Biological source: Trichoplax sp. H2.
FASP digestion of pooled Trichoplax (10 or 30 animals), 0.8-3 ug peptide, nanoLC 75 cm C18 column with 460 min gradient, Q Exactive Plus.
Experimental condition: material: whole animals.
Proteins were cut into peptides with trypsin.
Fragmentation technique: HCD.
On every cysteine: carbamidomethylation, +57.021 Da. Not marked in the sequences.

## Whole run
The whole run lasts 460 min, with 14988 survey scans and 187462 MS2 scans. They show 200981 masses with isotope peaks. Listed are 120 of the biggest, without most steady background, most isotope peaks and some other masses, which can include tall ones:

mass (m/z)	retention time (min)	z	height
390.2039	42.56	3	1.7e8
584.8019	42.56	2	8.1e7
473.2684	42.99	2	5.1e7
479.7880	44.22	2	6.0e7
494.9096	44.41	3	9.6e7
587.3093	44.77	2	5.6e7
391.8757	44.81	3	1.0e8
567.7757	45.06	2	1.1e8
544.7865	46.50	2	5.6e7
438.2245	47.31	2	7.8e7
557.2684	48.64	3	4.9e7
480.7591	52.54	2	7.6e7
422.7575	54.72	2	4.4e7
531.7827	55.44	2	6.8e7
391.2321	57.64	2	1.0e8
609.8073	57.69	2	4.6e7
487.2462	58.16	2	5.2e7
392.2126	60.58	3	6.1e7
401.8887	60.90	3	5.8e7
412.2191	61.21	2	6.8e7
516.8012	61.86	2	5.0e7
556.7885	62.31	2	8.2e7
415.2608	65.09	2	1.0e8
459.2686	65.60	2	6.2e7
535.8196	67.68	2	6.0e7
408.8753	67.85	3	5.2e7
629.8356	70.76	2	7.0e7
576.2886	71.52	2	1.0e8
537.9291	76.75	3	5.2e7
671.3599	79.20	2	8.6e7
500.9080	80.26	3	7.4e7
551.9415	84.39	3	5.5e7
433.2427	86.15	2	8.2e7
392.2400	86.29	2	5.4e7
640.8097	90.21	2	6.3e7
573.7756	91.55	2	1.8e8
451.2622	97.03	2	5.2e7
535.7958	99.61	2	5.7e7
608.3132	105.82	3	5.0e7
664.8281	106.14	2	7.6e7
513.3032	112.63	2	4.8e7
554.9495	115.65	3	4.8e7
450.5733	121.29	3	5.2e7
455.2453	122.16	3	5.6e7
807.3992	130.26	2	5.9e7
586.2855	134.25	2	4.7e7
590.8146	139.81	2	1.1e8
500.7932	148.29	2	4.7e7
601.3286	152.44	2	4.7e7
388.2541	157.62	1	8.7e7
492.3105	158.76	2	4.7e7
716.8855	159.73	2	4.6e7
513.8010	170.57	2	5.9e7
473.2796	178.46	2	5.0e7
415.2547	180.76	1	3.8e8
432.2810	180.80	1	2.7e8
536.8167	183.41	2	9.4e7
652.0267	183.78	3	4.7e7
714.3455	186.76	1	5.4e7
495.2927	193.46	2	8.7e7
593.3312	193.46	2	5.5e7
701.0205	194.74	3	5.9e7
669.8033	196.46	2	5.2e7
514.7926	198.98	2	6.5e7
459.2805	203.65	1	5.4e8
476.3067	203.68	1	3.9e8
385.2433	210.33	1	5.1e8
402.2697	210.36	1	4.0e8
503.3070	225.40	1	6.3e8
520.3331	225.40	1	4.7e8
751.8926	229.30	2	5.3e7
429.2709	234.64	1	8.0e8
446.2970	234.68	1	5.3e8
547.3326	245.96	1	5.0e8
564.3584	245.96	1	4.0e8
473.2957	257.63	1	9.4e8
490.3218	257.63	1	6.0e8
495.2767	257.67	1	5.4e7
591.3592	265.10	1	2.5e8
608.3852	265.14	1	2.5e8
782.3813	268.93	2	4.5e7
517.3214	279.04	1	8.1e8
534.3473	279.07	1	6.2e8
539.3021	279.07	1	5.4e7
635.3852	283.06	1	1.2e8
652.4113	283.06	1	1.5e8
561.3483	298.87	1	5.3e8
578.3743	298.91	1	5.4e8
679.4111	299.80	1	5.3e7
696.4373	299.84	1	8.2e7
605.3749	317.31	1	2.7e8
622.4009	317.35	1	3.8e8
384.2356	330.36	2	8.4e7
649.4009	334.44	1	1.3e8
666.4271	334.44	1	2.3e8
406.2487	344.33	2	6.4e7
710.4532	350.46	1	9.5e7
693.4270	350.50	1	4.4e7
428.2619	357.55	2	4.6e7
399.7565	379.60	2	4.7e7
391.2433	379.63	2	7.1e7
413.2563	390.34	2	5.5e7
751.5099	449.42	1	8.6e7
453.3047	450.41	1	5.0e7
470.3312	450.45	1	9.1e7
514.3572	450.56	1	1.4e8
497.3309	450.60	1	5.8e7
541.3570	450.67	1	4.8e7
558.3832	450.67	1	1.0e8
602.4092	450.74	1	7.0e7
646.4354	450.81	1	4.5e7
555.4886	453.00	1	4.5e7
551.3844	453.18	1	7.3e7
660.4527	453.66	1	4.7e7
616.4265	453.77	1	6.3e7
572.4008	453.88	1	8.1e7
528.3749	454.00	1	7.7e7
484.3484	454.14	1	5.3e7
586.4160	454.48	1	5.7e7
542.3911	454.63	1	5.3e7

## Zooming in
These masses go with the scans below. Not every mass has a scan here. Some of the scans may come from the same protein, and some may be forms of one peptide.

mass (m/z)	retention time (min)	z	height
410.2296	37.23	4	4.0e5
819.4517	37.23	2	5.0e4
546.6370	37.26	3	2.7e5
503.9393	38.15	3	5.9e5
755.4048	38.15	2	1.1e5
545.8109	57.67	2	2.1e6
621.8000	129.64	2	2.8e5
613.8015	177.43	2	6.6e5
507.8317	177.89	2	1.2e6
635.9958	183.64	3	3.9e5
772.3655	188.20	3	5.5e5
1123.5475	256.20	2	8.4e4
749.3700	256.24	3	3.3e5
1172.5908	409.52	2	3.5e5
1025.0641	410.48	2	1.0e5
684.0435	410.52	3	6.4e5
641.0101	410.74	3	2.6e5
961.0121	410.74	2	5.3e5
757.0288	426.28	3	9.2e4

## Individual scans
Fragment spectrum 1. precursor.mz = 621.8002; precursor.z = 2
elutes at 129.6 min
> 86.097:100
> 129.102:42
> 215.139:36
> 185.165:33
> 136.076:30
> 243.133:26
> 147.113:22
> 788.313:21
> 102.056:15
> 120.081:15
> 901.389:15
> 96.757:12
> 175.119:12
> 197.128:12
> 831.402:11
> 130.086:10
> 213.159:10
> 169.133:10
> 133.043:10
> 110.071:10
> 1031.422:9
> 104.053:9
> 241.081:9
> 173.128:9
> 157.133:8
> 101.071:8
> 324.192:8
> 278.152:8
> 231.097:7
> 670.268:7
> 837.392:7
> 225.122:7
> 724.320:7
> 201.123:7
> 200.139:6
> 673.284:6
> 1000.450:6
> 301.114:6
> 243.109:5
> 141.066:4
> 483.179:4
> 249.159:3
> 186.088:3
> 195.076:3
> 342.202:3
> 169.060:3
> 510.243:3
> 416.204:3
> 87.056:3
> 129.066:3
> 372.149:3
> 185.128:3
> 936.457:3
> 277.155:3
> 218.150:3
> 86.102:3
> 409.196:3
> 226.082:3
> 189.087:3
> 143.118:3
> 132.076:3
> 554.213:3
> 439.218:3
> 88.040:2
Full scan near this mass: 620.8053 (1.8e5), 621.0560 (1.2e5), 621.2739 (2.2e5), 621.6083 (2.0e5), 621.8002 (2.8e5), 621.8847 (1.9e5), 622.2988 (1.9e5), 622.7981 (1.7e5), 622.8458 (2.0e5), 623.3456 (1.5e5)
Assignments: 86.097 -> imm L/I | 129.102 -> y1-H2O | 215.139 -> a2 | 185.165 -> internal LV-CO | 136.076 -> imm Y | 243.133 -> b2 | 147.113 -> y1 | 788.313 -> y6 | 102.056 -> a1 | 901.389 -> y7 | 130.086 -> y1-NH3 | 213.159 -> internal LV | 104.053 -> imm M | 324.192 -> b3-H2O | 837.392 -> y7-CH4SO | 225.122 -> b2-H2O | 673.284 -> y5 | 1000.450 -> y8 | 342.202 -> b3 | 439.218 -> y3 | 88.040 -> imm D
Potential peptides:
1. ELVIDSM(ox)YEK	confident, 99%
Protein: Cyclic nucleotide-binding domain-containing protein (TRIADDRAFT_28339, B3S3K3, Trichoplax adhaerens)

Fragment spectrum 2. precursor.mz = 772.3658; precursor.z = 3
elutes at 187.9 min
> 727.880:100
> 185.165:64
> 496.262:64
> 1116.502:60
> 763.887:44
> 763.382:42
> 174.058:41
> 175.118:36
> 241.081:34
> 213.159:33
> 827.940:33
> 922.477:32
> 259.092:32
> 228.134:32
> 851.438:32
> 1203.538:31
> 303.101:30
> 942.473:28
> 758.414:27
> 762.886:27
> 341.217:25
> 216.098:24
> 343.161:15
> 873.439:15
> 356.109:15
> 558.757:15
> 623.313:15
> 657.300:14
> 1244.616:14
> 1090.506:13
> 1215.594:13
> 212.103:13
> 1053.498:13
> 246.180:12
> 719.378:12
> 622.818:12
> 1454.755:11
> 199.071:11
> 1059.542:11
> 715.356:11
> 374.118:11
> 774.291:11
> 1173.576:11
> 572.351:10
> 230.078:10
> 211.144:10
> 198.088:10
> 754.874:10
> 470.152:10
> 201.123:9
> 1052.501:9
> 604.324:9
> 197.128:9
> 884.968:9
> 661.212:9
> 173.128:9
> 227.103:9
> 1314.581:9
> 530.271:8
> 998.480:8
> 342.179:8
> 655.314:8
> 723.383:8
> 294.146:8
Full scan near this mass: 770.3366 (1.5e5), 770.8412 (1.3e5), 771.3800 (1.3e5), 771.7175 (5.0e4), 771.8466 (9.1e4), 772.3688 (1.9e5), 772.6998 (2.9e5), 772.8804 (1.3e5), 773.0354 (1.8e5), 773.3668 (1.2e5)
Assignments: 727.880 -> y14^2 | 496.262 -> y4 | 763.887 -> y15-NH3^2 2nd isotope | 763.382 -> y15-NH3^2 isotope | 174.058 -> b1 | 175.118 -> y1 | 241.081 -> internal EE-H2O | 827.940 -> y16^2 | 922.477 -> y9 | 259.092 -> internal EE | 228.134 -> internal NL | 851.438 -> y8 | 303.101 -> b2 | 942.473 -> y18^2 | 762.886 -> y15-NH3^2 | 343.161 -> internal DNL | 356.109 -> internal EED-H2O | 1244.616 -> y12 | 719.378 -> y14-NH3^2 | 622.818 -> y12^2 | 1454.755 -> y14 | 1059.542 -> y10 | 374.118 -> internal EED | 774.291 -> b6 | 1173.576 -> y11 | 230.078 -> internal DN | 211.144 -> internal PL | 201.123 -> internal LS | 884.968 -> y17^2 | 661.212 -> b5 | 173.128 -> internal LS-CO | 530.271 -> y10^2 | 998.480 -> y19-NH3^2 | 723.383 -> y6
Potential peptides:
1. (ac)-MEEDNLSPLANHAGANLPHSR	confident, 99%
Protein: Cyclic nucleotide-binding domain-containing protein (TRIADDRAFT_28339, B3S3K3, Trichoplax adhaerens)

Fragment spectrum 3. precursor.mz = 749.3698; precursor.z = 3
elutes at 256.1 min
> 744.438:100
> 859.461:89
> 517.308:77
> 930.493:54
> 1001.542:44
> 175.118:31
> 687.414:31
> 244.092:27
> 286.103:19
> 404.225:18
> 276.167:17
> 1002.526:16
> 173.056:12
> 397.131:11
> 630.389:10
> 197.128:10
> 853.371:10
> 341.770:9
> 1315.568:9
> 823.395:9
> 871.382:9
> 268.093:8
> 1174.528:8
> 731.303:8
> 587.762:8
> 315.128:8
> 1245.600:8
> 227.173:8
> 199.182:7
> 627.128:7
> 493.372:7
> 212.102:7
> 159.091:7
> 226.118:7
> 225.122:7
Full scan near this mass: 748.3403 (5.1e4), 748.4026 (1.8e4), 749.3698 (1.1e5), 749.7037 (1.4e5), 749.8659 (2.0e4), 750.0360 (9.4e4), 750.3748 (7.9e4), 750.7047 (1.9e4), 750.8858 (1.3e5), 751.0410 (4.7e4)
Assignments: 744.438 -> y7 | 859.461 -> y8 | 517.308 -> y4 | 930.493 -> y9 | 1001.542 -> y10 | 175.118 -> y1 | 687.414 -> y6 | 244.092 -> internal DGA | 286.103 -> b3-H2O | 404.225 -> y3 | 276.167 -> y2 | 173.056 -> internal DG | 630.389 -> y5 | 871.382 -> b9-H2O | 1174.528 -> b12 | 315.128 -> internal DGAA | 227.173 -> internal IL | 199.182 -> internal IL-CO
Potential peptides:
1. DSTELNASAIDGAAADGGILQTR	confident, 99%
Protein: Ubiquitin-like-conjugating enzyme ATG3 (TRIADDRAFT_32195, B3SAI6, Trichoplax adhaerens)

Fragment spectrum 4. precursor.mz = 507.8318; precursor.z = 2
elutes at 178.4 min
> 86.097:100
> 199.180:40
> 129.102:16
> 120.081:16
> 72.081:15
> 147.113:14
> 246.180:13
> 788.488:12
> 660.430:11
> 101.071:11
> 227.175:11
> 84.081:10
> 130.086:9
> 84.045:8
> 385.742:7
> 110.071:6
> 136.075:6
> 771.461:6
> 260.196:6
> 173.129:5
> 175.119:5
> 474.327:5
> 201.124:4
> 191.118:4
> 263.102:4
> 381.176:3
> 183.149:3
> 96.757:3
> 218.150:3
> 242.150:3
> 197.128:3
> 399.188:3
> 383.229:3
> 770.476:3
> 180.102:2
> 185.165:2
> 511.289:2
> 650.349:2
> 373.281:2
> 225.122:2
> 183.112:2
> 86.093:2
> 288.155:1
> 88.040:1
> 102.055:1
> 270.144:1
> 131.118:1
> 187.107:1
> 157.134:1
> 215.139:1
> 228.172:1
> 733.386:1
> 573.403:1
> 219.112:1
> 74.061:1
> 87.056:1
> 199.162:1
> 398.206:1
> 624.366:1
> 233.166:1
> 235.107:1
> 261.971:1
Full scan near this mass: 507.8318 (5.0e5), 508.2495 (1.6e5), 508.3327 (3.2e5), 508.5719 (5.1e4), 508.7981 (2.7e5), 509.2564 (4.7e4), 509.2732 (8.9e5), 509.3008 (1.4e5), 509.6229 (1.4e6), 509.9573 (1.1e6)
Assignments: 86.097 -> imm L/I | 199.180 -> a2 | 129.102 -> y1-H2O | 72.081 -> imm V | 147.113 -> y1 | 788.488 -> y7 | 660.430 -> y6 | 101.071 -> imm Q | 227.175 -> b2 | 84.081 -> imm K-NH3 | 130.086 -> y1-NH3 | 84.045 -> imm Q-NH3 | 385.742 -> y7-H2O^2 | 771.461 -> y7-NH3 | 260.196 -> y2 | 173.129 -> internal VT-CO | 474.327 -> y4 | 201.124 -> internal VT | 242.150 -> internal LQ | 197.128 -> internal TI-H2O | 770.476 -> y7-H2O | 373.281 -> y3 | 183.112 -> internal VT-H2O | 288.155 -> internal SVT | 270.144 -> internal SVT-H2O | 187.107 -> internal SV | 215.139 -> internal TI | 573.403 -> y5 | 74.061 -> imm T | 624.366 -> b6-H2O
Potential peptides:
1. LLQSVTILK	confident, 99%
Protein: Cyclic nucleotide-binding domain-containing protein (TRIADDRAFT_28339, B3S3K3, Trichoplax adhaerens)

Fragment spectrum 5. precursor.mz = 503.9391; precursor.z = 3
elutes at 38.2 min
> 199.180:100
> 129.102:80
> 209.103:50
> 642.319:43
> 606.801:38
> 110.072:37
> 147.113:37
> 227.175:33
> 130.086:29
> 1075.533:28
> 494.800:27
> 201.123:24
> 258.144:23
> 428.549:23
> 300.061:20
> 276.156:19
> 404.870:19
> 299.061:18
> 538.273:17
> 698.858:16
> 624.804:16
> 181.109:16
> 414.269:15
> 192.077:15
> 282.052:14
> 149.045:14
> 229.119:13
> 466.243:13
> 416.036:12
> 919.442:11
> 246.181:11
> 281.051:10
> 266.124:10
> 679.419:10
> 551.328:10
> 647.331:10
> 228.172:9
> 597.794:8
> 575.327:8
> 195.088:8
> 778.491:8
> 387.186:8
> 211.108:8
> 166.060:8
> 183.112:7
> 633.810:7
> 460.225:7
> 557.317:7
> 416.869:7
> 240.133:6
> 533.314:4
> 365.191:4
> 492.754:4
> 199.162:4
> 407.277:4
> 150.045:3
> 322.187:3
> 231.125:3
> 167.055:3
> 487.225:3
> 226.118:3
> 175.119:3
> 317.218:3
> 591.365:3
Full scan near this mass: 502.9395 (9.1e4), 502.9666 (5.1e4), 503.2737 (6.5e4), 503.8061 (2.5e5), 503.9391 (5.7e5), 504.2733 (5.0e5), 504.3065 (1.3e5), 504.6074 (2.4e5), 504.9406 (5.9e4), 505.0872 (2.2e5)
Assignments: 199.180 -> a2 | 129.102 -> y1-H2O | 209.103 -> internal AH | 642.319 -> y12^2 | 606.801 -> y11^2 | 110.072 -> imm H | 147.113 -> y1 | 227.175 -> b2 | 130.086 -> y1-NH3 | 1075.533 -> y10 | 258.144 -> y2-H2O | 428.549 -> y12^3 | 276.156 -> y2 | 404.870 -> y11^3 | 538.273 -> y10^2 | 698.858 -> y13^2 | 181.109 -> internal AH-CO | 466.243 -> y13^3 | 919.442 -> y8 | 266.124 -> internal AHG | 647.331 -> y5 | 597.794 -> y11-H2O^2 | 195.088 -> internal HG | 387.186 -> y3-H2O | 633.810 -> y12-NH3^2 | 460.225 -> y8^2 | 365.191 -> internal AHGV | 322.187 -> internal IAH | 591.365 -> b6
Potential peptides:
1. IIAHGVGSQNKEEK	confident, 99%
Protein: Uncharacterized protein (TRIADDRAFT_53514, B3RPF3, Trichoplax adhaerens)

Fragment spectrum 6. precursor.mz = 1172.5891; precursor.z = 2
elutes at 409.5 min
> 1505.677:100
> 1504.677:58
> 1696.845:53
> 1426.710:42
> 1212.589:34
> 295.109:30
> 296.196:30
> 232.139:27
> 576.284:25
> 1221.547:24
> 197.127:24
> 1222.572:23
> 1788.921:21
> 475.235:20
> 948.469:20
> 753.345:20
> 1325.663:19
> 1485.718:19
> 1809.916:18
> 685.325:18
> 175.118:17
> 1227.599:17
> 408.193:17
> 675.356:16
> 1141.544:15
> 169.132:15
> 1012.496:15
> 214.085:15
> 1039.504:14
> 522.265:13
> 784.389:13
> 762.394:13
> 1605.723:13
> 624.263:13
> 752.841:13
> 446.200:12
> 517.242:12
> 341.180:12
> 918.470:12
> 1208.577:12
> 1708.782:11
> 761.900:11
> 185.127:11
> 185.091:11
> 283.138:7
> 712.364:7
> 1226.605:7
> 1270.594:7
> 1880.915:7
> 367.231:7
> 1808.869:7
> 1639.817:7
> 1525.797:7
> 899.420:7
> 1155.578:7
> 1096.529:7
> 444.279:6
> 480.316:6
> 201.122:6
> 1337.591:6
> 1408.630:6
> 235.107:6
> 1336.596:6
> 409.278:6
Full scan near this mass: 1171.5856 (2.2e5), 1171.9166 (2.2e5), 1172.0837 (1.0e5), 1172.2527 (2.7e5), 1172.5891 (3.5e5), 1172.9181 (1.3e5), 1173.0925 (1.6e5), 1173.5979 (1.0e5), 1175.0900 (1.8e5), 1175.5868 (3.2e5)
Assignments: 1696.845 -> y15 | 1426.710 -> y12 | 1212.589 -> y10 | 1325.663 -> y11 | 1809.916 -> y16 | 685.325 -> y5 | 175.118 -> y1 | 1141.544 -> y9 | 1012.496 -> y8 | 522.265 -> y4 | 784.389 -> y6 | 446.200 -> b5-H2O | 517.242 -> b6-H2O | 918.470 -> b10 | 283.138 -> b4-H2O | 1639.817 -> y14 | 1525.797 -> y13 | 899.420 -> y7
Potential peptides:
1. AASAYALGNVTLAELDVYAFER	confident, 99%
Protein: Cyclic nucleotide-binding domain-containing protein (TRIADDRAFT_28339, B3S3K3, Trichoplax adhaerens)

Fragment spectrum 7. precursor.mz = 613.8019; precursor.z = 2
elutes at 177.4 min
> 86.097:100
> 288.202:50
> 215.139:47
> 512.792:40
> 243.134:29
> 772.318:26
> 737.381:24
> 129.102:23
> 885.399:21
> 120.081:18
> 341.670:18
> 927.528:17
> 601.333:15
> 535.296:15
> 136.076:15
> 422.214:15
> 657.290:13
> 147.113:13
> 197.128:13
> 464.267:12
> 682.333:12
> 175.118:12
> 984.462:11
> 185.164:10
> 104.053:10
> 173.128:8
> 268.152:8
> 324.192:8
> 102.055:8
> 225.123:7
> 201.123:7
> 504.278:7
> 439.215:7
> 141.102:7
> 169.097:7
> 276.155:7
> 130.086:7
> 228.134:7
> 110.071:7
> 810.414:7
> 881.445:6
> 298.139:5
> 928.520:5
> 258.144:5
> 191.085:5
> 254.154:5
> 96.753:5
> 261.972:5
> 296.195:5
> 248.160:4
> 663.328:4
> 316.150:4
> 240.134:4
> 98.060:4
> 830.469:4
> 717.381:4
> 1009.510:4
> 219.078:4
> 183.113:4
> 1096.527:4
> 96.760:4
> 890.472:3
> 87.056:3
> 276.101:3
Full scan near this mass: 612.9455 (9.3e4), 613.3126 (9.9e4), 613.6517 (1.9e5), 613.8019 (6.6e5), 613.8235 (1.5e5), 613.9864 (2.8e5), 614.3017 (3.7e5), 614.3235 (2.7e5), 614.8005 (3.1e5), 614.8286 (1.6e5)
Against scan 1, the neutral mass is about 16.00 Da lighter. Recurring here: scan 1's b2, y1 and y3. Shifted by that mass: that scan's y5 to 657.290, y6 to 772.318, y7 to 885.399, y8 to 984.462.
Assignments: 86.097 -> imm L/I | 215.139 -> a2 | 243.134 -> b2 | 772.318 -> y6 | 129.102 -> y1-H2O | 885.399 -> y7 | 136.076 -> imm Y | 657.290 -> y5 | 147.113 -> y1 | 984.462 -> y8 | 104.053 -> imm M | 324.192 -> b3-H2O | 102.055 -> a1 | 225.123 -> b2-H2O | 439.215 -> y3 | 276.155 -> y2 | 130.086 -> y1-NH3 | 298.139 -> internal IDS-H2O | 258.144 -> y2-H2O | 191.085 -> internal SM-CO | 316.150 -> internal IDS | 219.078 -> internal SM
Potential peptides:
1. ELVIDSMYEK	confident, 99%
Protein: Cyclic nucleotide-binding domain-containing protein (TRIADDRAFT_28339, B3S3K3, Trichoplax adhaerens)
Likely also present: HGNLLM(ox)PAVNINDSVTK (3+, m/z 613.65): 248.160 -> y2 | 422.214 -> b4 | 535.296 -> b5 | 663.328 -> y6 | 682.333 -> b6

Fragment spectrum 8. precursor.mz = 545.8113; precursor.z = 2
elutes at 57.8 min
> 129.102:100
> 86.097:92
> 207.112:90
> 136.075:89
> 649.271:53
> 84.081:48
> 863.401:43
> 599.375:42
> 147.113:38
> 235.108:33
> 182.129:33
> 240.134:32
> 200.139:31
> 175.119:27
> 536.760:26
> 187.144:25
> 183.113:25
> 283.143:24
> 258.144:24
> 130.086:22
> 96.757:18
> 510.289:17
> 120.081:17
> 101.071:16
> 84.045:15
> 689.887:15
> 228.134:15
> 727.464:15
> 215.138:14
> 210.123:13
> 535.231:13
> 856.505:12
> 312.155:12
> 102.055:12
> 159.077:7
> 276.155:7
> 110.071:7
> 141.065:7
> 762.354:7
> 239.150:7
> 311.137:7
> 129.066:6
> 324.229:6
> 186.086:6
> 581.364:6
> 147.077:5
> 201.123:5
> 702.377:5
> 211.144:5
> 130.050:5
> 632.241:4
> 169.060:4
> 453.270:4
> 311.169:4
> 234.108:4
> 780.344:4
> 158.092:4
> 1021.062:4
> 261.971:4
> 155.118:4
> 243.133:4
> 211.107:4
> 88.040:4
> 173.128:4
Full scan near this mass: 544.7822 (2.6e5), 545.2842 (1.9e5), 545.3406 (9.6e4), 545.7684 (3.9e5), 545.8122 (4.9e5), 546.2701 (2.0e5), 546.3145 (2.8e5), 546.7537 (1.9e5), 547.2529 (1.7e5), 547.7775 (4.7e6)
Assignments: 129.102 -> y1-H2O | 86.097 -> imm L/I | 207.112 -> a2 | 136.075 -> imm Y | 84.081 -> imm K-NH3 | 599.375 -> y5 | 147.113 -> y1 | 235.108 -> b2 | 258.144 -> y2-H2O | 130.086 -> y1-NH3 | 510.289 -> y8^2 | 84.045 -> imm E-H2O | 727.464 -> y6 | 856.505 -> y7 | 102.055 -> imm E | 276.155 -> y2 | 324.229 -> internal PLI | 581.364 -> y5-H2O | 702.377 -> b6 | 453.270 -> internal PLIE
Potential peptides:
1. AYEKPLIEK	confident, 99%
Protein: Cyclic nucleotide-binding domain-containing protein (TRIADDRAFT_28339, B3S3K3, Trichoplax adhaerens)

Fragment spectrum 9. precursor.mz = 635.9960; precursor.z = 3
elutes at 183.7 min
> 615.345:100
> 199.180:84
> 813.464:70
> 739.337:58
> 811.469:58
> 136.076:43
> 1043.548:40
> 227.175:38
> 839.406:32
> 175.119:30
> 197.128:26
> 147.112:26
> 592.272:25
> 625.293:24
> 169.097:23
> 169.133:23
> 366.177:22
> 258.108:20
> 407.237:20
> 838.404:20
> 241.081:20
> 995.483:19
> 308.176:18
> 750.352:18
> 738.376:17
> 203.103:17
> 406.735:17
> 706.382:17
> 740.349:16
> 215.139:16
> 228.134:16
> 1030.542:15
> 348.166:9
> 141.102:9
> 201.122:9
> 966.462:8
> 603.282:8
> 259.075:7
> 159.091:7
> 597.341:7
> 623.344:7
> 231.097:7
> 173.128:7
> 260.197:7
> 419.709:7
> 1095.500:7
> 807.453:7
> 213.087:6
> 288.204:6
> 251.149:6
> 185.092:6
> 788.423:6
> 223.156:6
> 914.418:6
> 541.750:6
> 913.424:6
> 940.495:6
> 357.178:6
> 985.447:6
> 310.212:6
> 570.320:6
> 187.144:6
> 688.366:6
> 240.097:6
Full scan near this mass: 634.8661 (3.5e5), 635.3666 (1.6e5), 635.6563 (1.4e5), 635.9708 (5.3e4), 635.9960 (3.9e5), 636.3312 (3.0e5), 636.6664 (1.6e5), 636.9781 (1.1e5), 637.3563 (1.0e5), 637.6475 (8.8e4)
Assignments: -
Potential peptides: not identified

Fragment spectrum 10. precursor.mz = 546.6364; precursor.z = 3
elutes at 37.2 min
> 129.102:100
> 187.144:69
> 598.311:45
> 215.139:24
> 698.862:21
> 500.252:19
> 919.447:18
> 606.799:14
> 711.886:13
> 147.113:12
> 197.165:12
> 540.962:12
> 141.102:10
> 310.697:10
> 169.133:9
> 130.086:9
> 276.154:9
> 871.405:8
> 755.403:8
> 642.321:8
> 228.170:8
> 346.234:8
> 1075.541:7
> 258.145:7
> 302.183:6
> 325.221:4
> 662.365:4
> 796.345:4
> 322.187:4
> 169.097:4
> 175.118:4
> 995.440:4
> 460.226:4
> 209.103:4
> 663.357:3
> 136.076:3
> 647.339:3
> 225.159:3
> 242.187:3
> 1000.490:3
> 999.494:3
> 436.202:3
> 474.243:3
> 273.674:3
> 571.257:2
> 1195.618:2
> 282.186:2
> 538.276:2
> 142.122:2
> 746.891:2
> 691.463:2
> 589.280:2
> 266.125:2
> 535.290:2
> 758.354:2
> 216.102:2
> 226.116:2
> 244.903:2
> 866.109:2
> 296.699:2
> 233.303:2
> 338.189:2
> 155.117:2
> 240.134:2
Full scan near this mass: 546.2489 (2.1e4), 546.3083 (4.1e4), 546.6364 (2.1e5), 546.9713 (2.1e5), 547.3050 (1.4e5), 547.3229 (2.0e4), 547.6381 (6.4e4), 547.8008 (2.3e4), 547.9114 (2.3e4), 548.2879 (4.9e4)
Compared with scan 5, the neutral mass is about 128.09 Da heavier. The peaks in common include scan 5's y5, y8, y8^2, y10, y10^2, y11^2, y12^2 and y13^2.
Assignments: 129.102 -> y1-H2O | 698.862 -> y13^2 | 919.447 -> y8 | 606.799 -> y11^2 | 147.113 -> y1 | 540.962 -> parent-NH3^3 | 310.697 -> b6^2 | 169.133 -> b3-H2O^2 | 130.086 -> y1-NH3 | 276.154 -> y2 | 755.403 -> y14^2 | 642.321 -> y12^2 | 1075.541 -> y10 | 258.145 -> y2-H2O | 302.183 -> b6-NH3^2 | 322.187 -> internal IAH | 460.226 -> y8^2 | 647.339 -> y5 | 225.159 -> b2-NH3 | 242.187 -> b2 | 273.674 -> b5-NH3^2 | 282.186 -> b5^2 | 538.276 -> y10^2 | 746.891 -> y14-NH3^2 | 266.125 -> internal AHG
Potential peptides:
1. KIIAHGVGSQNKEEK	confident, 99%
Protein: Uncharacterized protein (TRIADDRAFT_53514, B3RPF3, Trichoplax adhaerens)

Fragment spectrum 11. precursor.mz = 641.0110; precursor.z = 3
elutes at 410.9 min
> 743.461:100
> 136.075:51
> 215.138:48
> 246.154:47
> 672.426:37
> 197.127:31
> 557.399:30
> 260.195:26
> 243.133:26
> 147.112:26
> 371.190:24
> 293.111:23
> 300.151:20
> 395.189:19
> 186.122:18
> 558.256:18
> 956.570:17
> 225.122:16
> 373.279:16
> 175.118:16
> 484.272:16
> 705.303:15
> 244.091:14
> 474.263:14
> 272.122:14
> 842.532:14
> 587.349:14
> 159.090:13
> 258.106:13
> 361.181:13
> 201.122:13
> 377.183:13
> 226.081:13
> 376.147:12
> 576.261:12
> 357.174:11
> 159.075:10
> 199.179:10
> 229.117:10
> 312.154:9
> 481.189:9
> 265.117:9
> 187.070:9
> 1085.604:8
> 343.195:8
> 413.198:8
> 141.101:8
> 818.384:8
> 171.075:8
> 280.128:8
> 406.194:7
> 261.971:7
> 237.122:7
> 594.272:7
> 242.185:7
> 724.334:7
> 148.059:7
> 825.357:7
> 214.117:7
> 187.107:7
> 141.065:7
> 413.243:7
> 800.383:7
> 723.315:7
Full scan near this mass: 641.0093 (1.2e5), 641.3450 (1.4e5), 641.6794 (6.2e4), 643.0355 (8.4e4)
Assignments: 743.461 -> y7 | 136.075 -> imm Y | 215.138 -> a2 | 672.426 -> y6 | 557.399 -> y5 | 260.195 -> y2 | 243.133 -> b2 | 147.112 -> y1 | 371.190 -> internal ADAL | 293.111 -> internal YE | 300.151 -> internal DAL | 186.122 -> internal NV-CO | 956.570 -> y9 | 225.122 -> b2-H2O | 373.279 -> y3 | 705.303 -> b6-H2O | 244.091 -> internal EN | 842.532 -> y8 | 258.106 -> internal ADA | 201.122 -> internal LS | 226.081 -> internal EN-H2O | 576.261 -> b5-H2O | 357.174 -> internal LEN | 159.075 -> internal AD-CO | 312.154 -> b3-H2O | 481.189 -> internal STYE | 265.117 -> internal TY | 187.070 -> internal AD | 1085.604 -> y10 | 413.198 -> b4-H2O | 818.384 -> b7-H2O | 406.194 -> internal YEL | 237.122 -> internal TY-CO | 594.272 -> b5 | 242.185 -> y2-H2O | 214.117 -> internal NV | 723.315 -> b6
Potential peptides:
1. ELSTYELENVADALILK	confident, 99%
Protein: Cyclic nucleotide-binding domain-containing protein (TRIADDRAFT_28339, B3S3K3, Trichoplax adhaerens)
Likely also present: GVDLDQLCEM(ox)SREDLAQLLDAR (4+, m/z 641.56): 175.118 -> y1 | 246.154 -> y2 | 272.122 -> b3 | 361.181 -> y3 | 474.263 -> y4 | 587.349 -> y5

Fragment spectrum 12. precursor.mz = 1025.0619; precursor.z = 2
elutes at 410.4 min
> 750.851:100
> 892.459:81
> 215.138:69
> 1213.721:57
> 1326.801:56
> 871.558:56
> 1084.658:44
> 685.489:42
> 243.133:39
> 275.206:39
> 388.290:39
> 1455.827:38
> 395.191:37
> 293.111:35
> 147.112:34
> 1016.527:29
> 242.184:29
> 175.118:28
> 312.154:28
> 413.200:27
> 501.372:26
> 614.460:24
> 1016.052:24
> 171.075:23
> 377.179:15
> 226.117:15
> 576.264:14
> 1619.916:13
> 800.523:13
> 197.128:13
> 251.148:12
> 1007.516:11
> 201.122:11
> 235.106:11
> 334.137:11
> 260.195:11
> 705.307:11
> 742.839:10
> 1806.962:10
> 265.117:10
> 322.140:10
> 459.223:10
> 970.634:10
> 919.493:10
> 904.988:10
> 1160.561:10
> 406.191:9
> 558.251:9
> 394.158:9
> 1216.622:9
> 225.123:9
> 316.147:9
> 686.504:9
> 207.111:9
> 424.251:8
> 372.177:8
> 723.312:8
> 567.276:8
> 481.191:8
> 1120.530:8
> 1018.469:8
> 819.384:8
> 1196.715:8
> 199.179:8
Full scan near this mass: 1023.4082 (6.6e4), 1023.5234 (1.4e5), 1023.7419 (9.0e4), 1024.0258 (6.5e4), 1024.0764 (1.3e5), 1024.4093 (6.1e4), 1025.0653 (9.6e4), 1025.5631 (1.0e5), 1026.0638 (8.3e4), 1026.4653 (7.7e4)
Relative to scan 11, this peptide measures about 128.10 Da heavier. Recurring here: that scan's b2, b6 and y1. Shifted by that mass: scan 11's y2 to 388.290 (y3 here), y3 to 501.372 (y4 here), y5 to 685.489 (y6 here), y6 to 800.523 (y7 here), y7 to 871.558 (y8 here).
Assignments: 215.138 -> a2 | 1213.721 -> y11 | 1326.801 -> y12 | 871.558 -> y8 | 1084.658 -> y10 | 685.489 -> y6 | 243.133 -> b2 | 275.206 -> y2 | 388.290 -> y3 | 1455.827 -> y13 | 293.111 -> internal YE | 147.112 -> y1 | 1016.527 -> parent-NH3^2 | 242.184 -> internal LK | 312.154 -> b3-H2O | 413.200 -> b4-H2O | 501.372 -> y4 | 614.460 -> y5 | 1016.052 -> parent-H2O^2 | 576.264 -> b5-H2O | 800.523 -> y7 | 201.122 -> internal LS | 705.307 -> b6-H2O | 1806.962 -> y16 | 265.117 -> internal TY | 970.634 -> y9 | 1160.561 -> b10-H2O | 394.158 -> internal TYE | 225.123 -> b2-H2O | 372.177 -> internal ELE | 723.312 -> b6 | 481.191 -> internal STYE
Potential peptides:
1. ELSTYELENVADALILKK	confident, 99%
Protein: Cyclic nucleotide-binding domain-containing protein (TRIADDRAFT_28339, B3S3K3, Trichoplax adhaerens)

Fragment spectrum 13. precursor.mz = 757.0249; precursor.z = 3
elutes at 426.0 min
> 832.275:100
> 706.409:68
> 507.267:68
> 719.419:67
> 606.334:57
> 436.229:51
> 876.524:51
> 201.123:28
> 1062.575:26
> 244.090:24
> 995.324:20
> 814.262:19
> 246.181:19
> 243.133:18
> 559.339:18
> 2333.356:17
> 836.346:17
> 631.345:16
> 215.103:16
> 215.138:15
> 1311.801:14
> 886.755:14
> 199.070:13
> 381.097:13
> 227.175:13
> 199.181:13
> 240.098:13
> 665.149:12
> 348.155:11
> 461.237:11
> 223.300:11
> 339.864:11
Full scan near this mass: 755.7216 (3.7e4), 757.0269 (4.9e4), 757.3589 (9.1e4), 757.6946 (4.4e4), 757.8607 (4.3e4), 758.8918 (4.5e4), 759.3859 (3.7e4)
Assignments: 832.275 -> b8 | 706.409 -> y6 | 876.524 -> y8 | 1062.575 -> y10 | 244.090 -> internal DAG | 995.324 -> b9 | 814.262 -> b8-H2O | 246.181 -> y2 | 559.339 -> y5 | 381.097 -> b4-H2O | 348.155 -> internal FEA | 461.237 -> internal IFEA
Potential peptides:
1. (pyro)-QGDDGDNFYIVDAGIFEAIVK	fairly confident, 90%
Protein: Cyclic nucleotide-binding domain-containing protein (TRIADDRAFT_28339, B3S3K3, Trichoplax adhaerens)

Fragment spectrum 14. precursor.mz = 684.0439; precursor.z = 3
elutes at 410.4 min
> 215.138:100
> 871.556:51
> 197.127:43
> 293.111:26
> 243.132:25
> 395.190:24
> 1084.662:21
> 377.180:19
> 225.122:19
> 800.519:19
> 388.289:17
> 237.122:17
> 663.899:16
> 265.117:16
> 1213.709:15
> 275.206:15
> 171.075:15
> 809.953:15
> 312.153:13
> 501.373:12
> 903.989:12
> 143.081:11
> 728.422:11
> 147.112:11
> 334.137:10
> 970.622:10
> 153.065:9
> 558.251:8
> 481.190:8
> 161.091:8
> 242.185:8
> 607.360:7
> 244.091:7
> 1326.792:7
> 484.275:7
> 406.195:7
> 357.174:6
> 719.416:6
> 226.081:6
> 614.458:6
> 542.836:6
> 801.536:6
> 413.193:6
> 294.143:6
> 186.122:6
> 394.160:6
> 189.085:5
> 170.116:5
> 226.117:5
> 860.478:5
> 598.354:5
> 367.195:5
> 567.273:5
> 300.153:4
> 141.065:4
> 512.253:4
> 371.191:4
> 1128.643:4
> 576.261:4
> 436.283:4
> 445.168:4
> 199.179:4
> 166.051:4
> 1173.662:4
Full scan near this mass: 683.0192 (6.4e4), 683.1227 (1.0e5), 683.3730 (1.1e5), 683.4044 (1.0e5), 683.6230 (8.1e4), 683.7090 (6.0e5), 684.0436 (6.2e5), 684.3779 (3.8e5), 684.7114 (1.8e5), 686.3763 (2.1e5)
Assignments: 215.138 -> a2 | 871.556 -> y8 | 293.111 -> internal YE | 243.132 -> b2 | 1084.662 -> y10 | 225.122 -> b2-H2O | 800.519 -> y7 | 388.289 -> y3 | 237.122 -> internal TY-CO | 663.899 -> y12^2 | 265.117 -> internal TY | 1213.709 -> y11 | 275.206 -> y2 | 171.075 -> internal ST-H2O | 809.953 -> y14^2 | 312.153 -> b3-H2O | 501.373 -> y4 | 903.989 -> y16^2 | 728.422 -> y13^2 | 147.112 -> y1 | 970.622 -> y9 | 481.190 -> internal STYE | 161.091 -> internal ST-CO | 242.185 -> internal LK | 607.360 -> y11^2 | 244.091 -> internal EN | 1326.792 -> y12 | 406.195 -> internal YEL | 357.174 -> internal LEN | 719.416 -> y13-H2O^2 | 226.081 -> internal EN-H2O | 614.458 -> y5 | 542.836 -> y10^2 | 394.160 -> internal TYE | 189.085 -> internal ST | 860.478 -> y15^2 | 598.354 -> y11-H2O^2 | 300.153 -> internal DAL | 371.191 -> internal ADAL | 576.261 -> b5-H2O | 436.283 -> y8^2
Potential peptides:
1. ELSTYELENVADALILKK isolated at M+1	confident, 99%
Protein: Cyclic nucleotide-binding domain-containing protein (TRIADDRAFT_28339, B3S3K3, Trichoplax adhaerens)

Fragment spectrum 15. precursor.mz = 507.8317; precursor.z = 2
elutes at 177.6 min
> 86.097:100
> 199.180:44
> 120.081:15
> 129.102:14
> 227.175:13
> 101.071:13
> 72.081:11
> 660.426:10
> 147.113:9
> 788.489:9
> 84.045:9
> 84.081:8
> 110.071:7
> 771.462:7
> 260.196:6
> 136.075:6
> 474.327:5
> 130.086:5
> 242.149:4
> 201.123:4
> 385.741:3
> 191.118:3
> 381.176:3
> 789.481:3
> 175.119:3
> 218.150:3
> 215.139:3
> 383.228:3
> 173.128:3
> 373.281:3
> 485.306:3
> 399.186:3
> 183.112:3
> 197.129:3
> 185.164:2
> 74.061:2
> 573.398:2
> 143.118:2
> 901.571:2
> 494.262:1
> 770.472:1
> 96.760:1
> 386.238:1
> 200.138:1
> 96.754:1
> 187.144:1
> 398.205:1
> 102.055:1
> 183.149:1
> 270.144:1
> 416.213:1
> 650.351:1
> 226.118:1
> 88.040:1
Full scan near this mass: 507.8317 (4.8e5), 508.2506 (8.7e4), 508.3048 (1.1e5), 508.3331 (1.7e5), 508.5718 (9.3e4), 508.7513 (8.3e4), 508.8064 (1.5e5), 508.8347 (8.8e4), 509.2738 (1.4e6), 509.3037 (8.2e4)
The same precursor as scan 4. Shared peaks include scan 4's b2, y1, y2, y3, y4, y5, y6 and y7.
Assignments: 86.097 -> imm L/I | 199.180 -> a2 | 129.102 -> y1-H2O | 227.175 -> b2 | 101.071 -> imm Q | 72.081 -> imm V | 660.426 -> y6 | 147.113 -> y1 | 788.489 -> y7 | 84.045 -> imm Q-NH3 | 84.081 -> imm K-NH3 | 771.462 -> y7-NH3 | 260.196 -> y2 | 474.327 -> y4 | 130.086 -> y1-NH3 | 242.149 -> internal LQ | 201.123 -> internal VT | 385.741 -> y7-H2O^2 | 215.139 -> internal TI | 173.128 -> internal VT-CO | 373.281 -> y3 | 183.112 -> internal VT-H2O | 197.129 -> internal TI-H2O | 74.061 -> imm T | 573.398 -> y5 | 901.571 -> y8 | 770.472 -> y7-H2O | 386.238 -> y7-NH3^2 | 187.144 -> internal TI-CO | 416.213 -> internal QSVT
Potential peptides:
1. LLQSVTILK	confident, 99%
Protein: Cyclic nucleotide-binding domain-containing protein (TRIADDRAFT_28339, B3S3K3, Trichoplax adhaerens)

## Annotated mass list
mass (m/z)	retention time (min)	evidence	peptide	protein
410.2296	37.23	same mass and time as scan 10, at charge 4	KIIAHGVGSQNKEEK	Uncharacterized protein (B3RPF3)
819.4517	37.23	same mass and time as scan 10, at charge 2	KIIAHGVGSQNKEEK	Uncharacterized protein (B3RPF3)
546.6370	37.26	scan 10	KIIAHGVGSQNKEEK	Uncharacterized protein (B3RPF3)
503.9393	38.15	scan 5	IIAHGVGSQNKEEK	Uncharacterized protein (B3RPF3)
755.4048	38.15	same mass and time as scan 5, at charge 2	IIAHGVGSQNKEEK	Uncharacterized protein (B3RPF3)
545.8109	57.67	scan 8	AYEKPLIEK	Cyclic nucleotide-binding domain-containing protein (B3S3K3)
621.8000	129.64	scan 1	ELVIDSM(ox)YEK	Cyclic nucleotide-binding domain-containing protein (B3S3K3)
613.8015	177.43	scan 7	ELVIDSMYEK	Cyclic nucleotide-binding domain-containing protein (B3S3K3)
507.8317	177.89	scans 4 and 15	LLQSVTILK	Cyclic nucleotide-binding domain-containing protein (B3S3K3)
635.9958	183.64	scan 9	unlabelled	-
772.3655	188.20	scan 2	(ac)-MEEDNLSPLANHAGANLPHSR	Cyclic nucleotide-binding domain-containing protein (B3S3K3)
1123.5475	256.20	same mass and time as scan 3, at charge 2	DSTELNASAIDGAAADGGILQTR	Ubiquitin-like-conjugating enzyme ATG3 (B3SAI6)
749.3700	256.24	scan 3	DSTELNASAIDGAAADGGILQTR	Ubiquitin-like-conjugating enzyme ATG3 (B3SAI6)
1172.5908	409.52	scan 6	AASAYALGNVTLAELDVYAFER	Cyclic nucleotide-binding domain-containing protein (B3S3K3)
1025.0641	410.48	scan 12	ELSTYELENVADALILKK	Cyclic nucleotide-binding domain-containing protein (B3S3K3)
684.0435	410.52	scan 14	ELSTYELENVADALILKK isolated at M+1	Cyclic nucleotide-binding domain-containing protein (B3S3K3)
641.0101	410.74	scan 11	ELSTYELENVADALILK	Cyclic nucleotide-binding domain-containing protein (B3S3K3)
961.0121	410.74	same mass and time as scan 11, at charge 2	ELSTYELENVADALILK	Cyclic nucleotide-binding domain-containing protein (B3S3K3)
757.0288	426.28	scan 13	(pyro)-QGDDGDNFYIVDAGIFEAIVK	Cyclic nucleotide-binding domain-containing protein (B3S3K3)

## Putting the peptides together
- Scans 1, 2, 4, 6, 7, 8, 11, 12, 13, 14 and 15: 8 peptides of Cyclic nucleotide-binding domain-containing protein (TRIADDRAFT_28339, B3S3K3, Trichoplax adhaerens). These scans cover residues 1-21, 83-92, 103-123, 189-215, 279-300 and 315-323 of its 329 residues.
- Scans 5 and 10: 2 peptides of Uncharacterized protein (TRIADDRAFT_53514, B3RPF3, Trichoplax adhaerens). These scans cover residues 225-239 of its 308 residues.